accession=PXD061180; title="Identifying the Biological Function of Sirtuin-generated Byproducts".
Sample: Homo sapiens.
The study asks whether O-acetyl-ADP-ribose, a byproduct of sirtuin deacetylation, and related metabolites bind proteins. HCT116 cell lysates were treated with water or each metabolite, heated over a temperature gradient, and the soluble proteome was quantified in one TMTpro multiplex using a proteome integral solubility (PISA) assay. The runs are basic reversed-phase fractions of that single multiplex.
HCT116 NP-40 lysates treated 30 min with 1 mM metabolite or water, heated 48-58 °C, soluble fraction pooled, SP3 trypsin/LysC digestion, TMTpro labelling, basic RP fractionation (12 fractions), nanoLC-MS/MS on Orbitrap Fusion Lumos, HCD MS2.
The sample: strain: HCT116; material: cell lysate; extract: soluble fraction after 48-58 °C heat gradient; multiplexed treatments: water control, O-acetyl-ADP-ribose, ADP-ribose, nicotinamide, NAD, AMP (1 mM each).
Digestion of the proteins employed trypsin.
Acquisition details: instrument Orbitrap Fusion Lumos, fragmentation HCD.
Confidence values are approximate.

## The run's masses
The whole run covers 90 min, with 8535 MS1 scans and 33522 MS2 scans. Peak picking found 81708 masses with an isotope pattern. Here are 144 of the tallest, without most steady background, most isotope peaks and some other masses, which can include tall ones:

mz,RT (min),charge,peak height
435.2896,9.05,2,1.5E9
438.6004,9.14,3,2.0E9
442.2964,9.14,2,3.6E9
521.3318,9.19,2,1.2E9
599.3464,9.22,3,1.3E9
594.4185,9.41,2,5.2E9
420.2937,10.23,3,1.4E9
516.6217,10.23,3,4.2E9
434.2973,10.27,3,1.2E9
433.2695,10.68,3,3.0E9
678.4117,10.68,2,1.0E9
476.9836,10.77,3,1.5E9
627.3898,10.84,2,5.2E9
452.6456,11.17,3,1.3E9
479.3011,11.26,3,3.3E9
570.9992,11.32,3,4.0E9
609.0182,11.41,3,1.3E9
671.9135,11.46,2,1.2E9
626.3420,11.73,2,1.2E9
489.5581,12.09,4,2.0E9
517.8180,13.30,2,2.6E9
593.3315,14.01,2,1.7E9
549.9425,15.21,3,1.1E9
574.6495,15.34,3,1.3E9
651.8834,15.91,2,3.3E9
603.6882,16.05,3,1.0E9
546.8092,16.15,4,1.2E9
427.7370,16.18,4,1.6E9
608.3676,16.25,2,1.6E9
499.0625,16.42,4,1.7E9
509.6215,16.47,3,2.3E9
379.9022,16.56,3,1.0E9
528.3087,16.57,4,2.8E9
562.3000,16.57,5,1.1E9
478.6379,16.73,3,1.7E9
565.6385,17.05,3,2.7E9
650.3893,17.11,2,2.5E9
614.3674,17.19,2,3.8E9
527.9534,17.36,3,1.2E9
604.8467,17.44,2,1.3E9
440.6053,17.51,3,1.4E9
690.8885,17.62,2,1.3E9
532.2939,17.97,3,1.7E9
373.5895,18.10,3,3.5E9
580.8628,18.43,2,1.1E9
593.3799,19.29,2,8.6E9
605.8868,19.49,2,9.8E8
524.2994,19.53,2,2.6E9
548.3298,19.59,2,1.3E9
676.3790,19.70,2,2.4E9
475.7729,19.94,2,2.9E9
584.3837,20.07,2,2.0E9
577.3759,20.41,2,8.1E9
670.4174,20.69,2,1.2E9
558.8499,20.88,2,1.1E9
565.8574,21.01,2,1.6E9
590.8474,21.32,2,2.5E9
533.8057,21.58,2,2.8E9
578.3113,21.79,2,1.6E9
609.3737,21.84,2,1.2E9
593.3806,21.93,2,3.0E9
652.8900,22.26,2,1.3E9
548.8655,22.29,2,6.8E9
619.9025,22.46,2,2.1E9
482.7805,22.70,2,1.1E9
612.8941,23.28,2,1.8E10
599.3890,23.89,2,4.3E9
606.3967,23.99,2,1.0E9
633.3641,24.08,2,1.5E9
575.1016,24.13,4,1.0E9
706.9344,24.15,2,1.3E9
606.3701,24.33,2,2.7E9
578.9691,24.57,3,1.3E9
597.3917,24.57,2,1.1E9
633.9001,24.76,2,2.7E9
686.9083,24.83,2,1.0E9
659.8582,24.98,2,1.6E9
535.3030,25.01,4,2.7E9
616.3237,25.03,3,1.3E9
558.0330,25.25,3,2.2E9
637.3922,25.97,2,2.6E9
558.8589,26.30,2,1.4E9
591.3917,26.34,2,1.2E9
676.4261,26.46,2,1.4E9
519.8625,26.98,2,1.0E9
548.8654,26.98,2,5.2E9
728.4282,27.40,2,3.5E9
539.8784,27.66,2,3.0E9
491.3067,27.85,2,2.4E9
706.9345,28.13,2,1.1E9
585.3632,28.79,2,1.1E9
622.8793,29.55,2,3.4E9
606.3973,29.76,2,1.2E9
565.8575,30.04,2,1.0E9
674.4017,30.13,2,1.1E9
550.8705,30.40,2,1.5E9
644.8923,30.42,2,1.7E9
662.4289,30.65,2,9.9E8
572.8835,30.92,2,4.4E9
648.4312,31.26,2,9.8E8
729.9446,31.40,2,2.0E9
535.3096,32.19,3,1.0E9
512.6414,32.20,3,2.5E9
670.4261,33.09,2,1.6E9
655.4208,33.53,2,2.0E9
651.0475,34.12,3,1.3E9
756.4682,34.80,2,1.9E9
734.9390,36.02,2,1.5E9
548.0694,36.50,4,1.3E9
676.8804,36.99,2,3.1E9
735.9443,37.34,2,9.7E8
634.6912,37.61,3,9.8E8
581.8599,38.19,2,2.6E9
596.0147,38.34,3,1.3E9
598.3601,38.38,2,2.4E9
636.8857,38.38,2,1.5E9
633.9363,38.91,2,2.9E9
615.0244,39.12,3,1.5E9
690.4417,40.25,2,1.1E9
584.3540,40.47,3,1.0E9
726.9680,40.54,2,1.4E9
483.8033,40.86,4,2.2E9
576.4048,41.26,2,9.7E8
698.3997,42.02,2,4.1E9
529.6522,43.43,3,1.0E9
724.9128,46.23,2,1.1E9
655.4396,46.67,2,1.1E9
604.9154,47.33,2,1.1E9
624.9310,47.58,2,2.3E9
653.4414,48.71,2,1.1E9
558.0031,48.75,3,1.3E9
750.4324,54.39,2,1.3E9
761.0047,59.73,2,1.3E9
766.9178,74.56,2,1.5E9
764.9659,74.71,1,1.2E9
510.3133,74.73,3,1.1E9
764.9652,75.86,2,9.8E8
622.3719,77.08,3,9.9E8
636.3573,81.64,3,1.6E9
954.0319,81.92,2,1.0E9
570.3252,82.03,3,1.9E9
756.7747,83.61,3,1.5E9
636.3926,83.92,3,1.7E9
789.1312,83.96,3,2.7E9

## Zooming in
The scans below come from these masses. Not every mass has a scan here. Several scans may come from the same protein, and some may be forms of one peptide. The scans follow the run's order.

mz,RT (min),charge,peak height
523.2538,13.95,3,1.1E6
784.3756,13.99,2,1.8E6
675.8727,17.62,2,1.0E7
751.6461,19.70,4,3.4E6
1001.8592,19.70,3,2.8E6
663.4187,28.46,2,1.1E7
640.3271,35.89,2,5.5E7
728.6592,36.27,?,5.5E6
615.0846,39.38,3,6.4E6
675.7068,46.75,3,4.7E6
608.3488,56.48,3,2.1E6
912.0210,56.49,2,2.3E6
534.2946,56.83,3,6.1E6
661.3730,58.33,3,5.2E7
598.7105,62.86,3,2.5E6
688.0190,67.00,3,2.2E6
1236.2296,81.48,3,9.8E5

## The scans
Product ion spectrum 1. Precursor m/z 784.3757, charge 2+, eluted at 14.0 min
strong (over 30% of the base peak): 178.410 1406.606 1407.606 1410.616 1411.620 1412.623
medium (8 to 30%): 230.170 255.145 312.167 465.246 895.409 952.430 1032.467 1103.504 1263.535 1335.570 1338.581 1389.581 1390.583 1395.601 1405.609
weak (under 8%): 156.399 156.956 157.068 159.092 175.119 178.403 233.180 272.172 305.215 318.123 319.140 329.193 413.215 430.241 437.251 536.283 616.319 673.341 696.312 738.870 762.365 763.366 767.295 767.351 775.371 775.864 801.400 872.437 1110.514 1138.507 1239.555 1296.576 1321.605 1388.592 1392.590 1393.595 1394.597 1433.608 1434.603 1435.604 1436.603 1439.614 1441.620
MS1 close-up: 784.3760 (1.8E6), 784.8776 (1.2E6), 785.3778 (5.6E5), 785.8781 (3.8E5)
Annotation:
175.119 → y1
272.172 → y2
329.193 → y3
430.241 → y4
616.319 → y5
673.341 → y6
801.400 → y7
872.437 → y8
1032.467 → y9
1103.504 → y10
465.246 → b1
536.283 → b2
696.312 → b3
767.351 → b4
895.409 → b5
952.430 → b6
1138.507 → b7
1239.555 → b8
1296.576 → b9
255.145 → y2-NH3
312.167 → y3-NH3
413.215 → y4-NH3
437.251 → a1
1110.514 → a7
775.371 → precursor-H2O 2+
775.864 → precursor-NH3 2+
159.092 → immonium W
305.215 → whole tag
Rank 1: (+304.21)-C(+57.02)AC(+57.02)AQGWTGPR
Match confidence: almost certain, 99%
Protein: Neurogenic locus notch homolog protein 3 (NOTCH3, Q9UM47)

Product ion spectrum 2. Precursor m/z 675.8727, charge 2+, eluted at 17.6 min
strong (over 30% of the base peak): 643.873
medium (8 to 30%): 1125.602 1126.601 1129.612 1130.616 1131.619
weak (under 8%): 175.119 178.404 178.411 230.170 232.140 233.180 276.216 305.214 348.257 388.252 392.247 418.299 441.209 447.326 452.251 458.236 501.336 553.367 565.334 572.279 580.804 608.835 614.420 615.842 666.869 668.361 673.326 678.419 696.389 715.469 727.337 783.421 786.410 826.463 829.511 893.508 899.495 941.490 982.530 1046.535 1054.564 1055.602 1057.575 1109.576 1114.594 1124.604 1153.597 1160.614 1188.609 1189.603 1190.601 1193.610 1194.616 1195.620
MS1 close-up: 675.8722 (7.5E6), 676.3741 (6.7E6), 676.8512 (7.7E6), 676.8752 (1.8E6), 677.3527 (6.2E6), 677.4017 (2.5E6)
Annotation:
175.119 → y1
232.140 → y2
458.236 → y4
572.279 → y5
673.326 → y6
786.410 → y7
899.495 → y8
452.251 → b1
565.334 → b2
678.419 → b3
893.508 → b5
441.209 → y4-NH3
501.336 → b2-CH4SO
614.420 → b3-CH4SO
715.469 → b4-CH4SO
829.511 → b5-CH4SO
1055.602 → b7-CH4SO
643.873 → precursor-CH4SO 2+
666.869 → precursor-H2O 2+
305.214 → whole tag
Rank 1: (+304.21)-M(+15.99)ILTNPEGR
Match confidence: highly likely, 90%
Protein: Receptor-type tyrosine-protein phosphatase kappa (PTPRK, Q15262)

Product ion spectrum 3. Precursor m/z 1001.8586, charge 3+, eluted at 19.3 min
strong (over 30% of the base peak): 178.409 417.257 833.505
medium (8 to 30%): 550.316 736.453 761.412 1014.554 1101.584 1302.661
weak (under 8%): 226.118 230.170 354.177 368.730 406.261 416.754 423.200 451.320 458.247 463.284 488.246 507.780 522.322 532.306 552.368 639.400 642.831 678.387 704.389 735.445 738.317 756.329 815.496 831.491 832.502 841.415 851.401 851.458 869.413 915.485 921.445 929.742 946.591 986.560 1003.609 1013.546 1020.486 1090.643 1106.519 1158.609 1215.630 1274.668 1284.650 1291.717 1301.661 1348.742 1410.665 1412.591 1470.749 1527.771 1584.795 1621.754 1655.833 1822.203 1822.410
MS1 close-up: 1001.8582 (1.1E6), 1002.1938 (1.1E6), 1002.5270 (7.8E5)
Annotation:
451.320 → y1
552.368 → y2
639.400 → y3
736.453 → y4
368.730 → y4 2+
833.505 → y5
417.257 → y5 2+
946.591 → y6
1003.609 → y7
1090.643 → y8
1291.717 → y11
1348.742 → y12
851.458 → y17 2+
406.261 → b1
463.284 → b2
550.316 → b3
704.389 → b5
761.412 → b6
915.485 → b8
1014.554 → b9
1101.584 → b10
1158.609 → b11
1215.630 → b12
1302.661 → b13
1470.749 → b15
1527.771 → b16
1584.795 → b17
1655.833 → b18
815.496 → y5-H2O
532.306 → b3-H2O
1284.650 → b13-H2O
522.322 → a3
986.560 → a9
1274.668 → a13
226.118 → internal PAG
354.177 → internal PAGGA
Rank 1: (+304.21)-TGSPGGPGVSGGSPAGGAGGGSSGLPPSTK(+304.21)
Match confidence: almost certain, 99%
Protein: Cytoplasmic dynein 1 light intermediate chain 1 (DYNC1LI1, Q9Y6G9)

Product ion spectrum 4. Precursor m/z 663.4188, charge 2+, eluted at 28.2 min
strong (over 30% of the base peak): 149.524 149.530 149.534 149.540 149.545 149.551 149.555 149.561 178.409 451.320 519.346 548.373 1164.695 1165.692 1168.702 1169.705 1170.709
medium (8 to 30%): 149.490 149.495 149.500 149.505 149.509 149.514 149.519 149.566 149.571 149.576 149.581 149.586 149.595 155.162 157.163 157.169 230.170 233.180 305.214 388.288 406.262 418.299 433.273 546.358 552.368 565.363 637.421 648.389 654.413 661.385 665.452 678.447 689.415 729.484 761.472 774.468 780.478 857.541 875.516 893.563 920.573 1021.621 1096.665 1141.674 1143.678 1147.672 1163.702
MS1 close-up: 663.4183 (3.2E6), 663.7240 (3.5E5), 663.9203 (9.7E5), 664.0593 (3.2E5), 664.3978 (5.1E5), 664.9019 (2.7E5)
Annotation:
451.320 → y1
565.363 → y3
678.447 → y4
920.573 → y6
406.262 → b1
519.346 → b2
648.389 → b3
761.472 → b4
875.516 → b6
654.413 → precursor-H2O 2+
305.214 → whole tag
Rank 1: (+304.21)-TLELGGK(+304.21)
Match confidence: more likely than not, 80%
Other contenders: (+304.21)-TIELGGK(+304.21) (less likely, 10%)
These differ only by I and L, which have the same mass.
Protein: Retinaldehyde dehydrogenase 3 (ALDH1A3, P47895) (or a close relative)

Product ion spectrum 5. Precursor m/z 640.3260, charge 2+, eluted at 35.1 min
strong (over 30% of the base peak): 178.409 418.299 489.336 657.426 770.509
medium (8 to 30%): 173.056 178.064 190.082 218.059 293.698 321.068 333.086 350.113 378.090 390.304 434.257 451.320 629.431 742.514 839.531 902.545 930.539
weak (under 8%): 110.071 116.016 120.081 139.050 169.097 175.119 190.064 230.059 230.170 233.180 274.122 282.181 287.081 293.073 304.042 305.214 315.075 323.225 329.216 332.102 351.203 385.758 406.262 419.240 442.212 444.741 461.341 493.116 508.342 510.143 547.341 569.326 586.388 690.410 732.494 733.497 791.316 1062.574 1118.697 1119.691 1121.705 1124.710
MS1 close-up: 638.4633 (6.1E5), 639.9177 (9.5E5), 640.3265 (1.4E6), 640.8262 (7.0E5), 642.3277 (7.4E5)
Annotation:
190.082 → y2
350.113 → y3
510.143 → y4
791.316 → y7
418.299 → b1
489.336 → b2
586.388 → b3
657.426 → b4
770.509 → b5
930.539 → b6
173.056 → y2-NH3
332.102 → y3-H2O
333.086 → y3-NH3
493.116 → y4-NH3
390.304 → a1
461.341 → a2
629.431 → a4
742.514 → a5
902.545 → a6
169.097 → internal AP
190.064 → internal C(+57.02)G-CO
218.059 → internal C(+57.02)G
274.122 → internal LC(+57.02)
282.181 → internal PAL
293.073 → internal C(+57.02)C(+57.02)-CO
321.068 → internal C(+57.02)C(+57.02)
378.090 → internal C(+57.02)C(+57.02)G
442.212 → internal PALC(+57.02)
305.214 → whole tag
Rank 1: (+304.21)-LAPALC(+57.02)C(+57.02)GN
Match confidence: highly likely, 90%
Other contenders: (+304.21)-IAPALC(+57.02)C(+57.02)GN (less likely, 10%)
These differ only by I and L, which have the same mass.
Protein: Retinaldehyde dehydrogenase 3 (ALDH1A3, P47895) (or a close relative)

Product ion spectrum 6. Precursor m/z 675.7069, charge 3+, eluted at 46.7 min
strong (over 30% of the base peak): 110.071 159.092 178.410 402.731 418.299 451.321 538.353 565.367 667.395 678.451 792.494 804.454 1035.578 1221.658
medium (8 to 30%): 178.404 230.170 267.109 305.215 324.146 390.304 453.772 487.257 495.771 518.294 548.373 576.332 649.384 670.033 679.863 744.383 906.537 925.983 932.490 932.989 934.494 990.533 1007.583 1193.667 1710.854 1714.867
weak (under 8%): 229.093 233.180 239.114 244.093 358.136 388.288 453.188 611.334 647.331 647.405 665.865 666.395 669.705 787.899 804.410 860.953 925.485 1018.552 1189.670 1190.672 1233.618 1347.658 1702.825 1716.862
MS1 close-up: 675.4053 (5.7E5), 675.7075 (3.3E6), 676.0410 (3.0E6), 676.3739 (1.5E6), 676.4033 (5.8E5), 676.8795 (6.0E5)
Annotation:
451.321 → y1
538.353 → y2
667.395 → y3
804.454 → y4
402.731 → y4 2+
990.533 → y5
495.771 → y5 2+
1233.618 → y7
1347.658 → y8
804.410 → y10 2+
418.299 → b1
565.367 → b2
678.451 → b3
792.494 → b4
906.537 → b5
1035.578 → b6
1221.658 → b7
679.863 → b8 2+
744.383 → b9 2+
787.899 → b10 2+
649.384 → y3-H2O
487.257 → y5-NH3 2+
1018.552 → b6-NH3
390.304 → a1
1007.583 → a6
1193.667 → a7
669.705 → precursor-H2O 3+
670.033 → precursor-NH3 3+
229.093 → internal NN
239.114 → internal HE-CO
244.093 → internal NE
267.109 → internal HE
324.146 → internal WH
358.136 → internal NNE
453.188 → internal EWH
110.071 → immonium H
159.092 → immonium W
305.215 → whole tag
Rank 1: (+304.21)-IFINNEWHESK(+304.21)
Match confidence: almost certain, 99%
Protein: Retinaldehyde dehydrogenase 3 (ALDH1A3, P47895)

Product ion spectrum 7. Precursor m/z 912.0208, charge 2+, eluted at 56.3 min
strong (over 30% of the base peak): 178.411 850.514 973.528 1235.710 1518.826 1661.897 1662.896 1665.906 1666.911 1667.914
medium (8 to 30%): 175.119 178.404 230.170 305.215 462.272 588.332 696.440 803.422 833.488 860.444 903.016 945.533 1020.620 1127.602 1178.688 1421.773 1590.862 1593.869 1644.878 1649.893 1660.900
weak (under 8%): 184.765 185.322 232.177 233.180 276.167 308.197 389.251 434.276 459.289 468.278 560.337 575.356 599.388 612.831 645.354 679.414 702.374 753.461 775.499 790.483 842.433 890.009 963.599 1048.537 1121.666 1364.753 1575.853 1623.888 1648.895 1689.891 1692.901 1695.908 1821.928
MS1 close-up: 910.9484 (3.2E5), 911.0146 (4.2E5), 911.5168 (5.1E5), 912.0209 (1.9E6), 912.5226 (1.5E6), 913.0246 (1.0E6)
Annotation:
175.119 → y1
276.167 → y2
389.251 → y3
599.388 → y5
696.440 → y6
753.461 → y7
850.514 → y8
963.599 → y9
1020.620 → y10
1121.666 → y11
1178.688 → y12
1235.710 → y13
1364.753 → y14
1421.773 → y15
459.289 → b2
588.332 → b3
645.354 → b4
702.374 → b5
803.422 → b6
860.444 → b7
973.528 → b8
1127.602 → b10
679.414 → y6-NH3
833.488 → y8-NH3
842.433 → b7-H2O
560.337 → a3
945.533 → a8
903.016 → precursor-H2O 2+
308.197 → internal PPL
462.272 → internal PGPPL
575.356 → internal PGPPLI
305.215 → whole tag
Rank 1: (+304.21)-PGEGGTGLPGPPLITR
Match confidence: almost certain, 99%
Protein: Receptor-type tyrosine-protein phosphatase kappa (PTPRK, Q15262)

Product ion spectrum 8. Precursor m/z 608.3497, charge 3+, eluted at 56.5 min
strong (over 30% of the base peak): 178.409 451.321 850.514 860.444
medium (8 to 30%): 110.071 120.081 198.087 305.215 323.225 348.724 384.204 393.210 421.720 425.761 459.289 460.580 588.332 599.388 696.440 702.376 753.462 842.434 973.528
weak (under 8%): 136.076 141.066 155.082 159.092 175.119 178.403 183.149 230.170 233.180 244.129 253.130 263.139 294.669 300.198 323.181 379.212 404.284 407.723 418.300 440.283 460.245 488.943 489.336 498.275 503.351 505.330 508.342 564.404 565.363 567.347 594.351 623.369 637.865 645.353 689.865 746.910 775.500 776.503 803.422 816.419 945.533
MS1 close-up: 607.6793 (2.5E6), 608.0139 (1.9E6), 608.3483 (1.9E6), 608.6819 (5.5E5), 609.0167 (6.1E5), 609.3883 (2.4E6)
The same neutral mass as scan 7, in a different charge state and at about the same time. Shared peaks include scan 7's b6, b7, b8, y1, y5, y6, y7 and y8.
Annotation:
175.119 → y1
599.388 → y5
300.198 → y5 2+
696.440 → y6
348.724 → y6 2+
753.462 → y7
850.514 → y8
425.761 → y8 2+
459.289 → b2
588.332 → b3
645.353 → b4
702.376 → b5
803.422 → b6
860.444 → b7
973.528 → b8
842.434 → b7-H2O
945.533 → a8
155.082 → internal PG
305.215 → whole tag
Rank 1: (+304.21)-PGEGGTGLPGPPLITR
Match confidence: almost certain, 99%
Protein: Receptor-type tyrosine-protein phosphatase kappa (PTPRK, Q15262)

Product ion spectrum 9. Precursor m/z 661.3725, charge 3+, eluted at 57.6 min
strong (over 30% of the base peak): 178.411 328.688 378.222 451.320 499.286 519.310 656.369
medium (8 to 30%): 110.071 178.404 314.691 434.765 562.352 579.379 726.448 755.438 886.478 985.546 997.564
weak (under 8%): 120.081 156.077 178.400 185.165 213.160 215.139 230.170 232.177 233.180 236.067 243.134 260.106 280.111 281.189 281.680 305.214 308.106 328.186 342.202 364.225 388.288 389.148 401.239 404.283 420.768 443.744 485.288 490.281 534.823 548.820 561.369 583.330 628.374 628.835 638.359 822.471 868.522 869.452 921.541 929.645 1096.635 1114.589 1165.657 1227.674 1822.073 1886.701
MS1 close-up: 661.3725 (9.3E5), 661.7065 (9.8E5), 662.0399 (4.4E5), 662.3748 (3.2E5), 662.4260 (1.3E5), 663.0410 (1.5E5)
Annotation:
451.320 → y1
579.379 → y2
726.448 → y3
886.478 → y4
443.744 → y4 2+
985.546 → y5
1114.589 → y6
1227.674 → y7
404.283 → b1
519.310 → b2
656.369 → b3
328.688 → b3 2+
755.438 → b4
378.222 → b4 2+
868.522 → b5
434.765 → b5 2+
997.564 → b6
499.286 → b6 2+
1096.635 → b7
548.820 → b7 2+
628.835 → b8 2+
561.369 → y2-H2O
562.352 → y2-NH3
281.680 → y2-NH3 2+
869.452 → y4-NH3
638.359 → b3-H2O
490.281 → b6-H2O 2+
628.374 → a3
185.165 → internal VI-CO
213.160 → internal VI
215.139 → internal IE-CO
243.134 → internal IE
260.106 → internal VC(+57.02)
280.111 → internal C(+57.02)F-CO
308.106 → internal C(+57.02)F
342.202 → internal VIE
389.148 → internal EVC(+57.02)
110.071 → immonium H
120.081 → immonium F
305.214 → whole tag
Rank 1: (+304.21)-VDHVIEVC(+57.02)FQK(+304.21)
Match confidence: almost certain, 99%
Protein: Cullin-4A (CUL4A, Q13619)

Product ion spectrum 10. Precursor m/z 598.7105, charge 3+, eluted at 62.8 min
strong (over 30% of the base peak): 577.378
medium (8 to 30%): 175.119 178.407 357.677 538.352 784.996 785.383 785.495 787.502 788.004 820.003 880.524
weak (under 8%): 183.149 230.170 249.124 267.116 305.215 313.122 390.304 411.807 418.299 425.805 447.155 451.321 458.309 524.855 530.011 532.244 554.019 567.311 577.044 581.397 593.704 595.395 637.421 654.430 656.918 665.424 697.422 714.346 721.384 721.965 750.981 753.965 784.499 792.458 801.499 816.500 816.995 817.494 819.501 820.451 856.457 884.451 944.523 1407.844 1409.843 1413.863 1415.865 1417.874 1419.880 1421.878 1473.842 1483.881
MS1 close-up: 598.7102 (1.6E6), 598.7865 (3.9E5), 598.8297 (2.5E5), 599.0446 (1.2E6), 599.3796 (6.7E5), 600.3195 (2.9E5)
Annotation:
175.119 → y1
458.309 → y4
944.523 → y8
418.299 → b1
425.805 → b2 2+
595.395 → b5 2+
697.422 → b7 2+
753.965 → b8 2+
654.430 → y6-CH4SO
880.524 → y8-CH4SO
801.499 → b9-H2O 2+
390.304 → a1
577.378 → precursor-CH4SO 3+
305.215 → whole tag
Rank 1: (+304.21)-LK(+304.21)PELM(+15.99)GLIR
Match confidence: highly likely, 90%
Protein: Engulfment and cell motility protein 3 (ELMO3, Q96BJ8)

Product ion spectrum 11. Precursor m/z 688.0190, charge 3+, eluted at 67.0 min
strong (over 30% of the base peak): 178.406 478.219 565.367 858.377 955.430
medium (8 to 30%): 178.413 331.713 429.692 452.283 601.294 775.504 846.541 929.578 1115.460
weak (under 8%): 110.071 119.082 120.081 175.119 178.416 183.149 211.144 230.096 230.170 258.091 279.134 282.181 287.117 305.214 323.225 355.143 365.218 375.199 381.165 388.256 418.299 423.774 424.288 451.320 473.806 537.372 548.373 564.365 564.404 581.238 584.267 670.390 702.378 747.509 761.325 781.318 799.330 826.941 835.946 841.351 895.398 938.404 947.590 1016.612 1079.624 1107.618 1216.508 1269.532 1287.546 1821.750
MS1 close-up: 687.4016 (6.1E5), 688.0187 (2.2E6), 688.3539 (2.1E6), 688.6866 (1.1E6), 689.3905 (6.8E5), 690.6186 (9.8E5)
Annotation:
175.119 → y1
375.199 → y3
601.294 → y5
761.325 → y6
381.165 → y6 2+
858.377 → y7
429.692 → y7 2+
955.430 → y8
478.219 → y8 2+
1115.460 → y9
1216.508 → y10
1287.546 → y11
452.283 → b1
565.367 → b2
775.504 → b4
846.541 → b5
947.590 → b6
1107.618 → b7
584.267 → y5-NH3
841.351 → y7-NH3
938.404 → y8-NH3
1269.532 → y11-H2O
929.578 → b6-H2O
424.288 → a1
537.372 → a2
747.509 → a4
1079.624 → a7
183.149 → internal IP-CO
211.144 → internal IP
230.096 → internal C(+57.02)P-CO
258.091 → internal C(+57.02)P
282.181 → internal PLA
355.143 → internal C(+57.02)PP
581.238 → internal PPC(+57.02)PE
120.081 → immonium F
305.214 → whole tag
Rank 1: (+304.21)-FIPLATC(+57.02)PPC(+57.02)PEAER
Match confidence: almost certain, 99%
Protein: Sorting nexin-19 (SNX19, Q92543)

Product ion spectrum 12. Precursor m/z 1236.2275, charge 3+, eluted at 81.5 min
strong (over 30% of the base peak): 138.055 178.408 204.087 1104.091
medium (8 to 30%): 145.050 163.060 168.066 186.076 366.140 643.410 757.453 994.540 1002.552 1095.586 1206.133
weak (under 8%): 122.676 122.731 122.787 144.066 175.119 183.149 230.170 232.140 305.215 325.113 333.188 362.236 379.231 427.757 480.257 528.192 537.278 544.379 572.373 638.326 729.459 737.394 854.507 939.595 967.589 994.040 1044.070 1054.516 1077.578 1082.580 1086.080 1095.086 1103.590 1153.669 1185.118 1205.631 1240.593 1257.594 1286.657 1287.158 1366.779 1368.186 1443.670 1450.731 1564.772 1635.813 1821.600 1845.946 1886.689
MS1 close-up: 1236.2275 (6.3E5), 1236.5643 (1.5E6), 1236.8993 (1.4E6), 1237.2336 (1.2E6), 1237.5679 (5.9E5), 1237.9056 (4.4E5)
Annotation:
175.119 → y1
232.140 → y2
333.188 → y3
480.257 → y4
537.278 → y5
638.326 → y6
737.394 → y7
362.236 → b1
572.373 → b3
643.410 → b4
757.453 → b5
854.507 → b6
967.589 → b7
1153.669 → b8
1366.779 → b10
544.379 → a3
729.459 → a5
939.595 → a7
138.055 → HexNAc fragment oxonium
144.066 → HexNAc fragment oxonium
168.066 → HexNAc-2H2O oxonium
186.076 → HexNAc-H2O oxonium
204.087 → HexNAc oxonium
366.140 → HexHexNAc oxonium
528.192 → Hex2HexNAc oxonium
1002.552 → Y0 2+
1104.091 → Y1 2+
1205.631 → Y2 2+
1286.657 → Y3 2+
305.215 → whole tag
1206.133 → Y2 2+ iso1
1287.158 → Y3 2+ iso1
Rank 1: (+304.21)-GPLANPIWN(+1702.58)VTGFTGR
Match confidence: highly likely, 90%
Protein: Receptor-type tyrosine-protein phosphatase kappa (PTPRK, Q15262)

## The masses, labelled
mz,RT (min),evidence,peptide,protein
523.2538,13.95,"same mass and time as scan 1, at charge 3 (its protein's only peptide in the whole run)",(+304.21)-C(+57.02)AC(+57.02)AQGWTGPR,NOTCH3 (rests on one peptide)
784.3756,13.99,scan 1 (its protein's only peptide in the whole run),(+304.21)-C(+57.02)AC(+57.02)AQGWTGPR,NOTCH3 (rests on one peptide)
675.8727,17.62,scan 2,(+304.21)-M(+15.99)ILTNPEGR,PTPRK
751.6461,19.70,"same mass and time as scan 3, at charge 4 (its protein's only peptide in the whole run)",(+304.21)-TGSPGGPGVSGGSPAGGAGGGSSGLPPSTK(+304.21),DYNC1LI1 (rests on one peptide)
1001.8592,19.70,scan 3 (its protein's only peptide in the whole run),(+304.21)-TGSPGGPGVSGGSPAGGAGGGSSGLPPSTK(+304.21),DYNC1LI1 (rests on one peptide)
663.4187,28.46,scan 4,(+304.21)-TLELGGK(+304.21) (I or L uncertain),ALDH1A3 (or a close relative)
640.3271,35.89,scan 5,(+304.21)-LAPALC(+57.02)C(+57.02)GN,ALDH1A3 (or a close relative)
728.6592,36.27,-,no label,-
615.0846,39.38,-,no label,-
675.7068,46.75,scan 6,(+304.21)-IFINNEWHESK(+304.21),ALDH1A3
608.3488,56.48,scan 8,(+304.21)-PGEGGTGLPGPPLITR,PTPRK
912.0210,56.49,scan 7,(+304.21)-PGEGGTGLPGPPLITR,PTPRK
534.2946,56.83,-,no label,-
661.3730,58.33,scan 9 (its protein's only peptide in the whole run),(+304.21)-VDHVIEVC(+57.02)FQK(+304.21),CUL4A (rests on one peptide)
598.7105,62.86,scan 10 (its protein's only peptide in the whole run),(+304.21)-LK(+304.21)PELM(+15.99)GLIR,ELMO3 (rests on one peptide)
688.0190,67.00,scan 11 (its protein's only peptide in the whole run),(+304.21)-FIPLATC(+57.02)PPC(+57.02)PEAER,SNX19 (rests on one peptide)
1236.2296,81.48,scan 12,(+304.21)-GPLANPIWN(+1702.58)VTGFTGR,PTPRK

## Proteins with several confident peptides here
- Scans 2, 7, 8 and 12: 3 peptides of Receptor-type tyrosine-protein phosphatase kappa (PTPRK, Q15262). These scans cover residues 132-147, 368-383 and 467-475 of its 1439 residues.
- Scans 4, 5 and 6: 3 peptides of Retinaldehyde dehydrogenase 3 (ALDH1A3, P47895). These scans cover residues 34-44, 191-199 and 278-284 of its 512 residues. 2 of the peptides could also come from a close relative.